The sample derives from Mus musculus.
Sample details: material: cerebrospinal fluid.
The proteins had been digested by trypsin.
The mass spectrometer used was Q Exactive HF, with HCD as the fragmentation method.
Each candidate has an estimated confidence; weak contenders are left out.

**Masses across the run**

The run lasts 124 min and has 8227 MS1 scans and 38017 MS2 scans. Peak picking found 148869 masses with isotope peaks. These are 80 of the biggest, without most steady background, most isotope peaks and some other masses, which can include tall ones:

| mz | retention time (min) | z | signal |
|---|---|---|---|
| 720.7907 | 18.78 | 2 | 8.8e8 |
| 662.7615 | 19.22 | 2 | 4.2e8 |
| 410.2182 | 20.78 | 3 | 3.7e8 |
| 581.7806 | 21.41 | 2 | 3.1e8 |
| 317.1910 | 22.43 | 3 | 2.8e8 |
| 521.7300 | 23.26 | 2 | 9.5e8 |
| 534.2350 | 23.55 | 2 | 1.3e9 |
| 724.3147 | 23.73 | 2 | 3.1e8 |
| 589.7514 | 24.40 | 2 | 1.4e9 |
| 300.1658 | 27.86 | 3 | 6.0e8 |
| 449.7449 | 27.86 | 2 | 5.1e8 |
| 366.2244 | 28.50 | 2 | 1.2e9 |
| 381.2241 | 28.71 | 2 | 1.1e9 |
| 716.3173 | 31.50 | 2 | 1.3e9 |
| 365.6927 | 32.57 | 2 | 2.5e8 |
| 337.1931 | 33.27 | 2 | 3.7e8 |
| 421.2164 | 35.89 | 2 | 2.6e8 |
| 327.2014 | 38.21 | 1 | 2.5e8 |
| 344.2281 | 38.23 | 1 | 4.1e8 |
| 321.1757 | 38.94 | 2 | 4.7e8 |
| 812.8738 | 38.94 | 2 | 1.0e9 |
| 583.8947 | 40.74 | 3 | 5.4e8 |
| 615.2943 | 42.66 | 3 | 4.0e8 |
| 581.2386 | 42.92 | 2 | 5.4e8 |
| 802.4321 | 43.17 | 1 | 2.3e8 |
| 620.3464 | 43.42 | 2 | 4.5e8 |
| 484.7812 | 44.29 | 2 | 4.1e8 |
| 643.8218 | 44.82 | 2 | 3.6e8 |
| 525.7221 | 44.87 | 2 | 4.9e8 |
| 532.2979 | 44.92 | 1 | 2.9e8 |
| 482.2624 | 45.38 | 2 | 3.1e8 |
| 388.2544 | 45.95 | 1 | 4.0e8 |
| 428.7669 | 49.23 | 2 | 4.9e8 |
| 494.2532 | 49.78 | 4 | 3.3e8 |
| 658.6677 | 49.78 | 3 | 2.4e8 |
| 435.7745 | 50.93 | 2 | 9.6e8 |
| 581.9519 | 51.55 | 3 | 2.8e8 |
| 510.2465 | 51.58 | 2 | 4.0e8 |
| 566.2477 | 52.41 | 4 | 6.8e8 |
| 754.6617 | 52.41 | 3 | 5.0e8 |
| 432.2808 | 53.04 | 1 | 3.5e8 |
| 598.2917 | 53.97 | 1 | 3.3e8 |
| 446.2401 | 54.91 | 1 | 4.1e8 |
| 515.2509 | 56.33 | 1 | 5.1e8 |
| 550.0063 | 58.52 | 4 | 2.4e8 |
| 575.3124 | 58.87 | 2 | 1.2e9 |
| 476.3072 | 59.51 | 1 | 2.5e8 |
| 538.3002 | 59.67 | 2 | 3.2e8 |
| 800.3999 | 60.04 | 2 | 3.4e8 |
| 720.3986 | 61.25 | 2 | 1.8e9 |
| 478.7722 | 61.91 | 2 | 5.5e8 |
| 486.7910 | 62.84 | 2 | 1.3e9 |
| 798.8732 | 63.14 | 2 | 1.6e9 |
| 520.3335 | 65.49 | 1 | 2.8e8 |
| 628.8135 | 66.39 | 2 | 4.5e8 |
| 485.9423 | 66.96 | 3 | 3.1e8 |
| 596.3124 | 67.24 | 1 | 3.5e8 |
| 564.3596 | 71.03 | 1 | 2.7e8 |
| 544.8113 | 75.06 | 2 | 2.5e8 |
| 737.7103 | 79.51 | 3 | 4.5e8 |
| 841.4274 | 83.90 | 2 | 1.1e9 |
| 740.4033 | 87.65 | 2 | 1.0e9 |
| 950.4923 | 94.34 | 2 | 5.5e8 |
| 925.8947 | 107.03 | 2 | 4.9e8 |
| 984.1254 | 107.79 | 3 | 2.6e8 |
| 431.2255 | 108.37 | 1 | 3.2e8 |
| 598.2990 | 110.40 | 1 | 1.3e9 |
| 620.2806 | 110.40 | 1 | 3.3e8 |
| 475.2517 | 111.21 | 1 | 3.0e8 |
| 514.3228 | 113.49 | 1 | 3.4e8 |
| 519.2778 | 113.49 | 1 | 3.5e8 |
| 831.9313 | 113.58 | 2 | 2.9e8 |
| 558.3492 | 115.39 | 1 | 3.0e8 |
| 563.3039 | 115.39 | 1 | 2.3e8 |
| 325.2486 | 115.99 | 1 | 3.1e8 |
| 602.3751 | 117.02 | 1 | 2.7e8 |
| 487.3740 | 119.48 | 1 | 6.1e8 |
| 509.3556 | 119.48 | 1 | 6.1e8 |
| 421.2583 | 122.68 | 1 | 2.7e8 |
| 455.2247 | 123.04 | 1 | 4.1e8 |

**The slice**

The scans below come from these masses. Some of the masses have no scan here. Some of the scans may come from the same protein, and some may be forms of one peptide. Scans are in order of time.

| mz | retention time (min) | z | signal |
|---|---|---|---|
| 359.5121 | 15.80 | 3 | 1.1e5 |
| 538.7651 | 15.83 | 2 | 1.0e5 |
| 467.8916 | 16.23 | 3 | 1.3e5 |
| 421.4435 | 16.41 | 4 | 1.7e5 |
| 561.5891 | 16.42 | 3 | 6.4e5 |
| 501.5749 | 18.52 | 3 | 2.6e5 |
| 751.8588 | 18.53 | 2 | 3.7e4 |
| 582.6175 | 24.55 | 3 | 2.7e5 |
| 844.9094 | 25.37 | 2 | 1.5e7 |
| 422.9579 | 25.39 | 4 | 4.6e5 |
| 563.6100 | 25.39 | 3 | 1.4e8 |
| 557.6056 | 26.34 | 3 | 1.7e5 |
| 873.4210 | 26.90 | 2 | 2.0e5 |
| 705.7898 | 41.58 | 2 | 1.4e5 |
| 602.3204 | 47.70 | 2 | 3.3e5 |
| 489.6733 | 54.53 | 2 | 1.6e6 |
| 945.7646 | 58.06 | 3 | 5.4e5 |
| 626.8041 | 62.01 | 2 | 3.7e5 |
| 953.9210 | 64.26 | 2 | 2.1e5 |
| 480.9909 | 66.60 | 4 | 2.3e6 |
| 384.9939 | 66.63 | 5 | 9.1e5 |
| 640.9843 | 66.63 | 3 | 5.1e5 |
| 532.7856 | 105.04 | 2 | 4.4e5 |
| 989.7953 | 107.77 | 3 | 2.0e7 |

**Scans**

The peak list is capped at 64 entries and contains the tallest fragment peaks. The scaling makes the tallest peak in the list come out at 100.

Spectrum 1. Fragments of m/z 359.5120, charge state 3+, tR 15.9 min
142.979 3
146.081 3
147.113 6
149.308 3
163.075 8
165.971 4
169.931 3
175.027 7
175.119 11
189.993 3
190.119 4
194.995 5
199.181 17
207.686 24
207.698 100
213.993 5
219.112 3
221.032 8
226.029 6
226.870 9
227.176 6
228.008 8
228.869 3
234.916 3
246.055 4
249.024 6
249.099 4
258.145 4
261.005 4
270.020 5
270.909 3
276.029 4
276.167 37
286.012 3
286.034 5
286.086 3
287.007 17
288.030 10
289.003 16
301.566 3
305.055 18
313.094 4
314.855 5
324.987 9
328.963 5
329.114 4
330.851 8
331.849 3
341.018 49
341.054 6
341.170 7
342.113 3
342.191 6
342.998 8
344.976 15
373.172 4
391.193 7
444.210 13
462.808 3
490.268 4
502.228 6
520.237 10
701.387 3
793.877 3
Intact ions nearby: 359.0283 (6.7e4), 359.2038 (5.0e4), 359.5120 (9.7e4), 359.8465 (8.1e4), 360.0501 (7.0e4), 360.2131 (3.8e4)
Annotated peaks: 175.119 (y1 +R), 276.167 (y2 +T), 391.193 (y3 +D), 520.237 (y4 +E), 258.145 (b2 +KE), 373.172 (b3 +D), 444.210 (b4 +A), 502.228 (y4-H2O)
Best match: KEDALEDTR [very high, 99%]
Protein: Clusterin (Clu, Q06890)

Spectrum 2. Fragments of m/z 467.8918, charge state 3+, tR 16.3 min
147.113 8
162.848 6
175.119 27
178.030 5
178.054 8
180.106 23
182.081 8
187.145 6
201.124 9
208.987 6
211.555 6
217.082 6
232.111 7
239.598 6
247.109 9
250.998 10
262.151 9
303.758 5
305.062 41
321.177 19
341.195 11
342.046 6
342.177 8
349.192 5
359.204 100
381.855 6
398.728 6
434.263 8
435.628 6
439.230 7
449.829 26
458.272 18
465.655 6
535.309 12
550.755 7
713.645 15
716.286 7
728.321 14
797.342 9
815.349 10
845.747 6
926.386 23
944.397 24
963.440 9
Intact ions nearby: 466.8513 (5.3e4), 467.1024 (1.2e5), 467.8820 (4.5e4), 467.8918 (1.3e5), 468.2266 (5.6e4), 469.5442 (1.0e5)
Annotated peaks: 175.119 (y1 +R), 262.151 (y2 +S), 359.204 (y3 +P), 180.106 (y3²⁺), 458.272 (y4 +V), 963.440 (y9), 550.755 (y10²⁺ +H), 201.124 (b2 +VT), 439.230 (b4 +TH), 728.321 (b7 +SSD), 815.349 (b8 +S), 944.397 (b9 +E), 341.195 (y3-H2O), 342.177 (y3-NH3), 797.342 (b8-H2O), 926.386 (b9-H2O), 217.082 (int SE)
Best match: VTTHSSDSEVPSR [very high, 99%]
Protein: Clusterin (Clu, Q06890)

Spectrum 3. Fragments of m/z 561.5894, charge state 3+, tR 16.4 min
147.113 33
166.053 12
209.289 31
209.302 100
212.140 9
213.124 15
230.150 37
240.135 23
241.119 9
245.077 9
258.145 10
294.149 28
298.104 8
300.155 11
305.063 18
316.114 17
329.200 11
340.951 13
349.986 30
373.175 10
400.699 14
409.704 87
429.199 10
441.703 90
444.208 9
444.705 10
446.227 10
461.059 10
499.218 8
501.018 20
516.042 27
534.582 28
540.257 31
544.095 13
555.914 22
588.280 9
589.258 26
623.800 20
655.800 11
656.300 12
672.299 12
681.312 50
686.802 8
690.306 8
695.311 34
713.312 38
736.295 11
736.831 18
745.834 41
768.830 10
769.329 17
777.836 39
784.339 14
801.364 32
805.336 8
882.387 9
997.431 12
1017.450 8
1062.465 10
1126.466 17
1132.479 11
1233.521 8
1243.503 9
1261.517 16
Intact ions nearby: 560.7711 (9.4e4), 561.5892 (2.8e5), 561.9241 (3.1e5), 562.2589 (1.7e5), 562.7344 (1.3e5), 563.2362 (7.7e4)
Relative to scan 1, the neutral mass is about 606.23 Da heavier. Shared peaks include scan 1's b2, b3 and b4. Moved by the same mass: that scan's y3 to 997.431 (y8 here), y4 to 1126.466 (y9 here).
Annotated peaks: 147.113 (y1 +K), 294.149 (y2 +M[Oxidation]), 441.703 (y7²⁺), 997.431 (y8 +D), 499.218 (y8²⁺), 1126.466 (y9 +E), 655.800 (y11²⁺ +AL), 713.312 (y12²⁺ +D), 777.836 (y13²⁺ +E), 258.145 (b2 +KE), 373.175 (b3 +D), 444.208 (b4 +A), 801.364 (b7 +LED), 695.311 (b12²⁺), 768.830 (b13²⁺ +M[Oxidation]), 446.227 (y4-CH4SO), 409.704 (y7-CH4SO²⁺), 1062.465 (y9-CH4SO), 623.800 (y11-CH4SO²⁺), 681.312 (y12-CH4SO²⁺), 745.834 (y13-CH4SO²⁺), 240.135 (b2-H2O), 241.119 (b2-NH3), 784.339 (b7-NH3), 686.802 (b12-NH3²⁺), 230.150 (a2), 540.257 (prec-CH4SO³⁺), 555.914 (prec-NH3³⁺), 245.077 (int ED), 298.104 (int EDA-H2O), 300.155 (int DAL), 316.114 (int EDA), 429.199 (int EDAL), 656.300 (y11²⁺+i), 769.329 (b13²⁺+i)
Best match: KEDALEDTRDSEM[Oxidation]K [very high, 99%]
Protein: Clusterin (Clu, Q06890)

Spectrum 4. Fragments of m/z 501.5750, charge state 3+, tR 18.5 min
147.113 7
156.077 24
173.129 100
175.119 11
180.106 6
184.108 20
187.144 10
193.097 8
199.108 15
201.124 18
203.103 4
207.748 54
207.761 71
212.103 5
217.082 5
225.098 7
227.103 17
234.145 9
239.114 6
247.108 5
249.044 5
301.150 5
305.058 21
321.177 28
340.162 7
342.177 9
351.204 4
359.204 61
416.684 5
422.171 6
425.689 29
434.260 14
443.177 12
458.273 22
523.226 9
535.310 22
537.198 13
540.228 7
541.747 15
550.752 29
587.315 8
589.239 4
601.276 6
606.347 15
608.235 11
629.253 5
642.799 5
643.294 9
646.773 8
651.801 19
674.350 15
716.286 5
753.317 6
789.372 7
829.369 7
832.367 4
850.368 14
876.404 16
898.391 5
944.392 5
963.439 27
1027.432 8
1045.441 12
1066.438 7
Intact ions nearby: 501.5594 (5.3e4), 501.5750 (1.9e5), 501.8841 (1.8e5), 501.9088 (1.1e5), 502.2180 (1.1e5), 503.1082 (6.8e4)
Compared with scan 2, the neutral mass is about 101.05 Da heavier. Shared peaks include scan 2's y1, y3, y3²⁺, y4, y9 and y10²⁺. Moved by the same mass: scan 2's b7 to 829.369 (b8 here), b9 to 1045.441 (b10 here).
Annotated peaks: 175.119 (y1 +R), 359.204 (y3 +PS), 180.106 (y3²⁺), 458.273 (y4 +V), 587.315 (y5 +E), 674.350 (y6 +S), 789.372 (y7 +D), 876.404 (y8 +S), 963.439 (y9 +S), 550.752 (y10²⁺ +H), 601.276 (y11²⁺ +T), 651.801 (y12²⁺ +T), 201.124 (b2 +TV), 829.369 (b8), 1045.441 (b10 +SE), 523.226 (b10²⁺), 342.177 (y3-NH3), 541.747 (y10-H2O²⁺), 642.799 (y12-H2O²⁺), 898.391 (b9-H2O), 1027.432 (b10-H2O), 173.129 (a2), 203.103 (int TT), 217.082 (int SE), 225.098 (int HS), 239.114 (int TH), 340.162 (int TTH)
Best match: TVTTHSSDSEVPSR [very high, 99%]
Protein: Clusterin (Clu, Q06890)

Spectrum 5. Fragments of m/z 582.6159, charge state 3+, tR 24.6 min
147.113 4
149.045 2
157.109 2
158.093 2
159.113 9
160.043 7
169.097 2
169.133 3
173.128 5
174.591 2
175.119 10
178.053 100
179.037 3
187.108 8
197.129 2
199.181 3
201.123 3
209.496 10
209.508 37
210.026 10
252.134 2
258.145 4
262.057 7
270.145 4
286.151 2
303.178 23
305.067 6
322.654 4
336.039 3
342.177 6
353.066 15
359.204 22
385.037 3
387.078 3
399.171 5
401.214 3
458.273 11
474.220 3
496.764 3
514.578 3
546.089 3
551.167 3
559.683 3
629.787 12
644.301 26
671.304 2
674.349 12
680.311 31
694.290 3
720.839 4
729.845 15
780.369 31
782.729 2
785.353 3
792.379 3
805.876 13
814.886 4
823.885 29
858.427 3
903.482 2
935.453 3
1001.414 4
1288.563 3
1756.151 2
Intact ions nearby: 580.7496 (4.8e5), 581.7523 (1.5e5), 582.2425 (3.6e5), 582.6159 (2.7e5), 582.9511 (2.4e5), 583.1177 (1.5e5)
Compared with scan 4, this peptide measures about 243.12 Da heavier. Recurring here: scan 4's y1, y3, y4 and y6. Moved by the same mass: that scan's b10 to 1288.563 (b12 here).
Annotated peaks: 175.119 (y1 +R), 359.204 (y3 +PS), 458.273 (y4 +V), 674.349 (y6 +SE), 629.787 (y11²⁺), 680.311 (y12²⁺ +T), 729.845 (y13²⁺ +V), 780.369 (y14²⁺ +T), 823.885 (y15²⁺ +S), 187.108 (b2 +VS), 1288.563 (b12), 157.109 (y1-H2O), 158.093 (y1-NH3), 342.177 (y3-NH3), 671.304 (y12-H2O²⁺), 720.839 (y13-H2O²⁺), 814.886 (y15-H2O²⁺), 169.097 (b2-H2O), 270.145 (b3-H2O), 159.113 (a2)
Best match: VSTVTTH[Carbamidomethyl]SSDSEVPSR [low, 60%] / VSTVTTHSSD[Carbamidomethyl]SEVPSR [very low, 10%] / other [very low, 30%]
Protein: Clusterin (Clu, Q06890), if the peptide is right

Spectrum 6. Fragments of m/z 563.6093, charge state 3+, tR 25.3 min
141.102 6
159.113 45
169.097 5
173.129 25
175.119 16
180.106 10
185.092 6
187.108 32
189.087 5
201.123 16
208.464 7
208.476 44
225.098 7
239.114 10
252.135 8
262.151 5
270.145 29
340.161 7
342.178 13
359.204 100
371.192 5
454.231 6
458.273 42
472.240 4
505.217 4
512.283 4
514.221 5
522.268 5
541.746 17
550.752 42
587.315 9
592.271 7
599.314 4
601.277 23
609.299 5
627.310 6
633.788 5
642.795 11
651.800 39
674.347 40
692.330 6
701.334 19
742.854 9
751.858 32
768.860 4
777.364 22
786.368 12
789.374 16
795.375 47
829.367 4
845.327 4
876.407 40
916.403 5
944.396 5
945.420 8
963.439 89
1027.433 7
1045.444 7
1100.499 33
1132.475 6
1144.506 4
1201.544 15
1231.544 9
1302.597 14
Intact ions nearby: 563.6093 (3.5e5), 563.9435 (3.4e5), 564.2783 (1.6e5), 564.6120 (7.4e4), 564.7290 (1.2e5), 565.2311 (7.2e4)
Compared with scan 4, the neutral mass is about 186.10 Da heavier. Recurring here: that scan's y5, y6, y7, y8, y9, y10²⁺, y11²⁺ and y12²⁺. Shifted by that mass: scan 4's b10 to 1231.544 (b12 here).
Annotated peaks: 175.119 (y1 +R), 262.151 (y2 +S), 359.204 (y3 +P), 180.106 (y3²⁺), 458.273 (y4 +V), 587.315 (y5 +E), 674.347 (y6 +S), 789.374 (y7 +D), 876.407 (y8 +S), 963.439 (y9 +S), 1100.499 (y10 +H), 550.752 (y10²⁺), 1201.544 (y11 +T), 601.277 (y11²⁺), 1302.597 (y12 +T), 651.800 (y12²⁺), 701.334 (y13²⁺ +V), 751.858 (y14²⁺ +T), 795.375 (y15²⁺ +S), 187.108 (b2 +VS), 1231.544 (b12), 342.178 (y3-NH3), 945.420 (y9-H2O), 541.746 (y10-H2O²⁺), 592.271 (y11-H2O²⁺), 642.795 (y12-H2O²⁺), 692.330 (y13-H2O²⁺), 742.854 (y14-H2O²⁺), 786.368 (y15-H2O²⁺), 169.097 (b2-H2O), 270.145 (b3-H2O), 159.113 (a2), 173.129 (int TV-CO), 185.092 (int PS), 189.087 (int ST), 201.123 (int TV), 225.098 (int HS), 239.114 (int TH), 340.161 (int TTH)
Best match: VSTVTTHSSDSEVPSR [very high, 99%]
Protein: Clusterin (Clu, Q06890)

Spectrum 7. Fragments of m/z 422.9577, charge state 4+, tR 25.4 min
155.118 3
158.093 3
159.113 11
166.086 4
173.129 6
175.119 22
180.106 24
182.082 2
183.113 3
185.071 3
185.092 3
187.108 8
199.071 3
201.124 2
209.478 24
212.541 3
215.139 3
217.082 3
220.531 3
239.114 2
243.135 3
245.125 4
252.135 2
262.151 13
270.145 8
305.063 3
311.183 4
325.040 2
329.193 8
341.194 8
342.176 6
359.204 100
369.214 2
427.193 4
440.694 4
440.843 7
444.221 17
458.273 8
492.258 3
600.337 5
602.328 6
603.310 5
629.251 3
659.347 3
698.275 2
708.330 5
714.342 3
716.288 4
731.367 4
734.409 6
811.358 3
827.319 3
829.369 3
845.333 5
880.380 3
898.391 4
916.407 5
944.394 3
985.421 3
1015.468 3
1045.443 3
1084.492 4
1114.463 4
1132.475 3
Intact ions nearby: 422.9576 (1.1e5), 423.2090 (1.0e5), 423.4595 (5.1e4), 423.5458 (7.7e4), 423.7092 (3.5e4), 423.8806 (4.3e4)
Same neutral mass as scan 6, in a different charge state and at about the same time. Shared peaks include scan 6's b2, y1, y2, y3, y3²⁺ and y4.
Annotated peaks: 175.119 (y1 +R), 262.151 (y2 +S), 359.204 (y3 +P), 180.106 (y3²⁺), 458.273 (y4 +V), 187.108 (b2 +VS), 1015.468 (b10), 714.342 (b14²⁺), 158.093 (y1-NH3), 245.125 (y2-NH3), 341.194 (y3-H2O), 342.176 (y3-NH3), 270.145 (b3-H2O), 369.214 (b4-H2O), 1084.492 (b11-H2O), 159.113 (a2), 173.129 (int TV-CO), 183.113 (int TV-H2O), 185.092 (int PS), 199.071 (int SE-H2O), 201.124 (int TV), 217.082 (int SE), 239.114 (int TH), 427.193 (int TTHS)
Best match: VSTVTTHSSDSEVPSR [high, 90%]
Protein: Clusterin (Clu, Q06890)

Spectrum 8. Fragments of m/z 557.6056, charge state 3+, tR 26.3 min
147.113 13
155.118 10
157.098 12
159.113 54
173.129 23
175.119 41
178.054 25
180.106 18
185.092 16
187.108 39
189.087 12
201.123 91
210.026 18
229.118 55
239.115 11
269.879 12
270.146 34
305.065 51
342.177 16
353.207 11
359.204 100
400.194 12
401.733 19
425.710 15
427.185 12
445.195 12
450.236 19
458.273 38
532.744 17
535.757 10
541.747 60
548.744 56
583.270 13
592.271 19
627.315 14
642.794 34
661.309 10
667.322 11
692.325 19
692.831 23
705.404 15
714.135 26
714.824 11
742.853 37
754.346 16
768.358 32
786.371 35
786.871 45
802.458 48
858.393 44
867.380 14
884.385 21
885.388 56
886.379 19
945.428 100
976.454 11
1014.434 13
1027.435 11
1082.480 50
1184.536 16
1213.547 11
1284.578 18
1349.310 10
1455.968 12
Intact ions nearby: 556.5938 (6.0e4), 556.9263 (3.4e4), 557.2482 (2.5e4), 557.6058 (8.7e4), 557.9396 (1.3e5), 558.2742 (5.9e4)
Annotated peaks: 175.119 (y1 +R), 359.204 (y3 +PS), 180.106 (y3²⁺), 458.273 (y4 +V), 858.393 (y8), 945.428 (y9 +S), 1082.480 (y10 +H), 541.747 (y10²⁺), 592.271 (y11²⁺ +T), 1284.578 (y12 +T), 642.794 (y12²⁺), 692.325 (y13²⁺ +V), 742.853 (y14²⁺ +T), 786.371 (y15²⁺ +S), 187.108 (b2 +VS), 342.177 (y3-NH3), 532.744 (y10-H2O²⁺), 583.270 (y11-H2O²⁺), 270.146 (b3-H2O), 159.113 (a2), 157.098 (int PS-CO), 173.129 (int TV-CO), 185.092 (int PS), 189.087 (int ST), 201.123 (int TV), 229.118 (int EV), 239.115 (int TH), 692.831 (y13²⁺+i), 786.871 (y15²⁺+i)
Best match: VSTVTTHSSD[Dehydrated]SEVPSR [low, 40%] / VSTVTTHSSDS[Dehydrated]EVPSR [very low, 20%] / VSTVTTHSSDSE[Dehydrated]VPSR [very low, 15%] / VSTVTTHSS[Dehydrated]DSEVPSR [very low, 15%]
Protein: Clusterin (Clu, Q06890)

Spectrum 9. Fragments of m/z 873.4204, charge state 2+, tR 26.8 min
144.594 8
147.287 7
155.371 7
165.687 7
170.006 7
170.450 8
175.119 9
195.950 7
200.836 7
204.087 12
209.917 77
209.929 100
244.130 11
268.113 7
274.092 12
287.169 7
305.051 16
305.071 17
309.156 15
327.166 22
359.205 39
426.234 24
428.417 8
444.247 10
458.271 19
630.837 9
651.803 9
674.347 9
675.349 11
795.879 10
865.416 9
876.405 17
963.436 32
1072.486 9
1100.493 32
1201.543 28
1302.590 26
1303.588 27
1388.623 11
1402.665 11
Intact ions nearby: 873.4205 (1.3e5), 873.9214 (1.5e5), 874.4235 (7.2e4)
Against scan 6, the neutral mass is about 57.02 Da heavier. Recurring here: that scan's y4, y6, y8, y9, y10, y11, y12 and y12²⁺. Shifted by that mass: scan 6's b2 to 244.130.
Annotated peaks: 175.119 (y1 +R), 359.205 (y3 +PS), 458.271 (y4 +V), 674.347 (y6 +SE), 876.405 (y8 +SD), 963.436 (y9 +S), 1100.493 (y10 +H), 1201.543 (y11 +T), 1302.590 (y12 +T), 651.803 (y12²⁺), 244.130 (b2 +[Carbamidomethyl]-VS), 444.247 (b4 +TV), 1072.486 (b10), 327.166 (b3-H2O), 426.234 (b4-H2O), 1303.588 (y12+i)
Best match: [Carbamidomethyl]-VSTVTTHSSDSEVPSR [moderate, 70%] / other [very low, 30%]
Protein: Clusterin (Clu, Q06890), if the peptide is right

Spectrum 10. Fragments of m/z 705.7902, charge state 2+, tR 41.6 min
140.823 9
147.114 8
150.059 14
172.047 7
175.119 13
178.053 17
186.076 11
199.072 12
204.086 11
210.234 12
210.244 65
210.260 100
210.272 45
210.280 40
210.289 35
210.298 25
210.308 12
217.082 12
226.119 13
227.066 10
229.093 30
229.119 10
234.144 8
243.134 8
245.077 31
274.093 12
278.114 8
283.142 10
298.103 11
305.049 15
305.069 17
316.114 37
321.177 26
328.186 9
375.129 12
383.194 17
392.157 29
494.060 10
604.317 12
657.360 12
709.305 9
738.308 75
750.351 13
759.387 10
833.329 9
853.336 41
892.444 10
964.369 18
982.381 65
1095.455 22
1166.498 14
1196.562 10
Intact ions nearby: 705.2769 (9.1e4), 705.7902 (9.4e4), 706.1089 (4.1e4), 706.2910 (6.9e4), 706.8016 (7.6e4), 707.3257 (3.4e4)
Annotated peaks: 150.059 (y1 +M), 738.308 (y6), 853.336 (y7 +D), 982.381 (y8 +E), 1095.455 (y9 +L), 1166.498 (y10 +A), 245.077 (b2 +ED), 316.114 (b3 +A), 964.369 (y8-H2O), 227.066 (b2-H2O), 298.103 (b3-H2O), 217.082 (a2)
Best match: EDALEDTRDSEM [very high, 99%]
Protein: Clusterin (Clu, Q06890)

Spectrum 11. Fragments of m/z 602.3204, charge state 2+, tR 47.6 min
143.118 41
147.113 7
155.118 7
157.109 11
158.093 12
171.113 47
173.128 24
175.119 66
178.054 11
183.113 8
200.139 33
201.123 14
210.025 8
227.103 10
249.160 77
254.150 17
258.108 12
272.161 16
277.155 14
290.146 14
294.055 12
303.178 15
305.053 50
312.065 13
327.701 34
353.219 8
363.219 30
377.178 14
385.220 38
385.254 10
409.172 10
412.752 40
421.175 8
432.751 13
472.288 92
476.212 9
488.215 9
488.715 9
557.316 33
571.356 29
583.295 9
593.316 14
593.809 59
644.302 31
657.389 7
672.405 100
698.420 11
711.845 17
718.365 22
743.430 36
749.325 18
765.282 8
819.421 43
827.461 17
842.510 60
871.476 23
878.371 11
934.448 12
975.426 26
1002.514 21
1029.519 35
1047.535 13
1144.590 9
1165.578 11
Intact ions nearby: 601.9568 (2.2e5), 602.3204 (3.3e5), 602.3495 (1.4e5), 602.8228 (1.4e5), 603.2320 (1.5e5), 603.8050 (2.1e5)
Annotated peaks: 175.119 (y1 +R), 290.146 (y2 +D), 377.178 (y3 +S), 819.421 (y7), 934.448 (y8 +D), 1047.535 (y9 +I), 385.220 (b3 +RID), 698.420 (b6 +SLL), 827.461 (b7 +E), 1029.519 (b9 +SD), 157.109 (y1-H2O), 158.093 (y1-NH3), 488.215 (y4-H2O), 593.316 (prec-H2O²⁺), 593.809 (prec-NH3²⁺)
Best match: RIDSLLESDR [very high, 99%]
Protein: Clusterin (Clu, Q06890)

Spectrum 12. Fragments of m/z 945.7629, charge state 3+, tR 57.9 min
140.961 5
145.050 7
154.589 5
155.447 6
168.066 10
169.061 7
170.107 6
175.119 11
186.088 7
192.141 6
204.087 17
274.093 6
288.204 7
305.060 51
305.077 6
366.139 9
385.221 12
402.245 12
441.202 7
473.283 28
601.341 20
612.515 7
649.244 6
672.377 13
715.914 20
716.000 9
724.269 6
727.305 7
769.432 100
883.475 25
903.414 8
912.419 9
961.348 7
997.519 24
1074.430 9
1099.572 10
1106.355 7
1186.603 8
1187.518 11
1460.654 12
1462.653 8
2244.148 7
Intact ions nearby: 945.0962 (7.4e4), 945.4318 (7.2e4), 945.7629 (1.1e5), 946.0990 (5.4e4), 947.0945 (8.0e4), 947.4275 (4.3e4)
Annotated peaks: 175.119 (y1 +R), 288.204 (y2 +L), 402.245 (y3 +N), 473.283 (y4 +A), 601.341 (y5 +Q), 672.377 (y6 +A), 769.432 (y7 +P), 385.221 (y7²⁺), 883.475 (y8 +N), 997.519 (y9 +N), 1460.654 (y13), 186.088 (int AN)
Best match: QC[Carbamidomethyl]EKC[Carbamidomethyl]QEILSVDC[Carbamidomethyl]STNNPAQANLR [high, 90%]
Protein: Clusterin (Clu, Q06890)

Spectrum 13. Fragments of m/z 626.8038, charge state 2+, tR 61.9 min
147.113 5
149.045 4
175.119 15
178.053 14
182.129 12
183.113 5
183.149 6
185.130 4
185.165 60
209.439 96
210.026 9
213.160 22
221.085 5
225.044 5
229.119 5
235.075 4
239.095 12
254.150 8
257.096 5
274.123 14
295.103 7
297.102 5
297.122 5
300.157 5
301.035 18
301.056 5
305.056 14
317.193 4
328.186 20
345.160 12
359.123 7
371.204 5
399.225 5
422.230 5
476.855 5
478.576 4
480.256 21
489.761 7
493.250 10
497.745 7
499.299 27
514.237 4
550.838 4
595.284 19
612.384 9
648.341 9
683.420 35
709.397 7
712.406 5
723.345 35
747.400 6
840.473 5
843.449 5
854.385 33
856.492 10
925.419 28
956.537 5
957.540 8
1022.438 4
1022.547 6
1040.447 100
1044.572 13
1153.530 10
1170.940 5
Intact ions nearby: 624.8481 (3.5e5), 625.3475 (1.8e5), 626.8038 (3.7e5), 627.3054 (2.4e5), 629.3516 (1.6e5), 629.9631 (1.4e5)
Annotated peaks: 175.119 (y1 +R), 480.256 (y4 +SFA), 595.284 (y5 +D), 723.345 (y6 +Q), 854.385 (y7 +M), 925.419 (y8 +A), 1040.447 (y9 +D), 1153.530 (y10 +L), 213.160 (b2 +VL), 328.186 (b3 +D), 399.225 (b4 +A), 1022.438 (y9-H2O), 185.165 (a2), 229.119 (int LD), 300.157 (int LDA)
Best match: VLDAMQDSFAR [very high, 99%]
Protein: Clusterin (Clu, Q06890)

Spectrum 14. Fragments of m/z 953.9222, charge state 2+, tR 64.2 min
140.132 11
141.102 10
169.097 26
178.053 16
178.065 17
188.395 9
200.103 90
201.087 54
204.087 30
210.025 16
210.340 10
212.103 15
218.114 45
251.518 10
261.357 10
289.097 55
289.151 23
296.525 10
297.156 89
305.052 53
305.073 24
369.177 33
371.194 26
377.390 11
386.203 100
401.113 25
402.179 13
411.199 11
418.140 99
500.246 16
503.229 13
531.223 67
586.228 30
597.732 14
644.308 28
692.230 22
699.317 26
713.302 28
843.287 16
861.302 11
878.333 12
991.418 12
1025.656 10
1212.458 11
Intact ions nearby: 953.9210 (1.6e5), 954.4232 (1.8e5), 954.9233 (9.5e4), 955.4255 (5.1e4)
Annotated peaks: 218.114 (y2 +QA), 289.151 (y3 +A), 386.203 (y4 +P), 500.246 (y5 +N), 289.097 (b2 +C[Carbamidomethyl]Q), 418.140 (b3 +E), 531.223 (b4 +I), 644.308 (b5 +L), 200.103 (y2-H2O), 201.087 (y2-NH3), 369.177 (y4-NH3), 401.113 (b3-NH3), 503.229 (a4), 141.102 (int PA-CO), 169.097 (int PA), 212.103 (int NP), 297.156 (int PAQ), 371.194 (int QEI), 411.199 (int NPAQ)
Best match: C[Carbamidomethyl]QEILSVDC[Carbamidomethyl]STNNPAQA [very high, 99%]
Protein: Clusterin (Clu, Q06890)

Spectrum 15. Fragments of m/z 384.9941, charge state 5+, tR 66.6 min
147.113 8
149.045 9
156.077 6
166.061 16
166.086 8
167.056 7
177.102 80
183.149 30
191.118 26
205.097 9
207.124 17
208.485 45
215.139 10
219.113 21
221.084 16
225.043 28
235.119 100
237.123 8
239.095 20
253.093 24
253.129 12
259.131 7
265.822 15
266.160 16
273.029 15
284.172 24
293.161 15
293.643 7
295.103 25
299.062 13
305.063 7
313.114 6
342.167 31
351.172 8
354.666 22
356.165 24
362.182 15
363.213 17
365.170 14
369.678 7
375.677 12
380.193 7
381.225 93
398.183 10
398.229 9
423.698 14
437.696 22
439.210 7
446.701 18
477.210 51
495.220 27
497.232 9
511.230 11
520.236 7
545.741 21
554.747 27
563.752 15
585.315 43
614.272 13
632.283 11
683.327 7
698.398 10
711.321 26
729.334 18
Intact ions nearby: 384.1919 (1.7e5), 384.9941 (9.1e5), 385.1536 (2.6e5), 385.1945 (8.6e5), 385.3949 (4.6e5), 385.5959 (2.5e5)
Annotated peaks: 147.113 (y1 +K), 284.172 (y2 +H), 381.225 (y3 +P), 191.118 (y3²⁺), 585.315 (y5 +GF), 293.161 (y5²⁺), 698.398 (y6 +I), 398.229 (y7²⁺ +P), 265.822 (y7³⁺), 380.193 (b3 +ELH), 495.220 (b4 +D), 729.334 (b6 +PH), 365.170 (b6²⁺), 446.701 (b7²⁺ +Y), 520.236 (b8²⁺ +F), 563.752 (b9²⁺ +S), 266.160 (y2-H2O), 363.213 (y3-H2O), 362.182 (b3-H2O), 477.210 (b4-H2O), 711.321 (b6-H2O), 356.165 (b6-H2O²⁺), 437.696 (b7-H2O²⁺), 511.230 (b8-H2O²⁺), 554.747 (b9-H2O²⁺), 215.139 (a2), 177.102 (int GF-CO), 205.097 (int GF), 207.124 (int PH-CO), 235.119 (int PH), 253.093 (int HD), 398.183 (int PHY), 439.210 (int GFPH), 632.283 (int PHYFS)
Best match: ELHDPHYFSPIGFPHK [very high, 99%]
Protein: Clusterin (Clu, Q06890)

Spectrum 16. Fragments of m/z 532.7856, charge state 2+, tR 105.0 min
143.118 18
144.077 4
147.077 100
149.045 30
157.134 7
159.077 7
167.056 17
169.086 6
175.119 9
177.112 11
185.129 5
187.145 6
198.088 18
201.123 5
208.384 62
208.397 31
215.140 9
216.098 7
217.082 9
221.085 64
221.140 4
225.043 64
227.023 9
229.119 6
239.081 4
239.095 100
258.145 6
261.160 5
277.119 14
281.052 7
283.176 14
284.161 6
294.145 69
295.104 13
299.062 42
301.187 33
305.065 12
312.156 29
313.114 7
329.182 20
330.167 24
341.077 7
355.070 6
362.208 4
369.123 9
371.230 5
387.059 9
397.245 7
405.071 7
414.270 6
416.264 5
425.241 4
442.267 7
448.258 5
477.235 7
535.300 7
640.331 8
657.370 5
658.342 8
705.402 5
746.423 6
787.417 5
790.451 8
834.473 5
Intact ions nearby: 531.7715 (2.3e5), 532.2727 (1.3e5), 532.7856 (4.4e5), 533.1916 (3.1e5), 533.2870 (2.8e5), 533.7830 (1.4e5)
Annotated peaks: 147.077 (y1 +Q), 294.145 (y2 +F), 159.077 (b2 +AS), 216.098 (b3 +G), 329.182 (b4 +I), 442.267 (b5 +I), 658.342 (b7 +DT), 277.119 (y2-NH3), 198.088 (b3-H2O), 640.331 (b7-H2O), 301.187 (a4), 414.270 (a5), 258.145 (int SGI), 312.156 (int IDT-H2O), 330.167 (int IDT), 362.208 (int TLF), 371.230 (int SGII), 477.235 (int DTLF)
Best match: ASGIIDTLFQ [very high, 99%]
Protein: Clusterin (Clu, Q06890)

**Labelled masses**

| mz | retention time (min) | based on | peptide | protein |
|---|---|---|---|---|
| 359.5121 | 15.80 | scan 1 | KEDALEDTR | Clu |
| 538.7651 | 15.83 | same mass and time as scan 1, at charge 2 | KEDALEDTR | Clu |
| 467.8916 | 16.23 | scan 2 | VTTHSSDSEVPSR | Clu |
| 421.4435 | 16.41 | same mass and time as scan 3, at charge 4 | KEDALEDTRDSEM[Oxidation]K | Clu |
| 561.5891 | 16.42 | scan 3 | KEDALEDTRDSEM[Oxidation]K | Clu |
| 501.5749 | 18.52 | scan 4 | TVTTHSSDSEVPSR | Clu |
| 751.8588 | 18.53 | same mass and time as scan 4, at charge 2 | TVTTHSSDSEVPSR | Clu |
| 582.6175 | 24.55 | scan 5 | VSTVTTH[Carbamidomethyl]SSDSEVPSR (uncertain) | Clu, if the peptide is right |
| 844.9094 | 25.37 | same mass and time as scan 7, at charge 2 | VSTVTTHSSDSEVPSR | Clu |
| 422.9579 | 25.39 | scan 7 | VSTVTTHSSDSEVPSR | Clu |
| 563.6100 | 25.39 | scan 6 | VSTVTTHSSDSEVPSR | Clu |
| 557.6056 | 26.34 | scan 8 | VSTVTTHSSD[Dehydrated]SEVPSR (site uncertain) | Clu |
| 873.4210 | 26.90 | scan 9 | [Carbamidomethyl]-VSTVTTHSSDSEVPSR (uncertain) | Clu, if the peptide is right |
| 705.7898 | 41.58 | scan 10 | EDALEDTRDSEM | Clu |
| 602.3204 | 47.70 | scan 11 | RIDSLLESDR | Clu |
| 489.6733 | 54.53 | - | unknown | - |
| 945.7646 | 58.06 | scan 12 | QC[Carbamidomethyl]EKC[Carbamidomethyl]QEILSVDC[Carbamidomethyl]STNNPAQANLR | Clu |
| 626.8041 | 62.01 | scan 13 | VLDAMQDSFAR | Clu |
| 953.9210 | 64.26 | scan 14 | C[Carbamidomethyl]QEILSVDC[Carbamidomethyl]STNNPAQA | Clu |
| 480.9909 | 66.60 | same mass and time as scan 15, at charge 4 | ELHDPHYFSPIGFPHK | Clu |
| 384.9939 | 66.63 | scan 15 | ELHDPHYFSPIGFPHK | Clu |
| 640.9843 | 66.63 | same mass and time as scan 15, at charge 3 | ELHDPHYFSPIGFPHK | Clu |
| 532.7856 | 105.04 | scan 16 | ASGIIDTLFQ | Clu |
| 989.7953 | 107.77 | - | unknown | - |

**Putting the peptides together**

- Scans 1, 2, 3, 4, 6, 7, 8, 10, 11, 12, 13, 14, 15 and 16: 12 peptides of Clusterin (Clu, Q06890). These scans cover residues 80-93, 157-166, 171-191, 198-213, 300-323 and 385-400 of its 448 residues. Scans 5 and 9 may belong here too.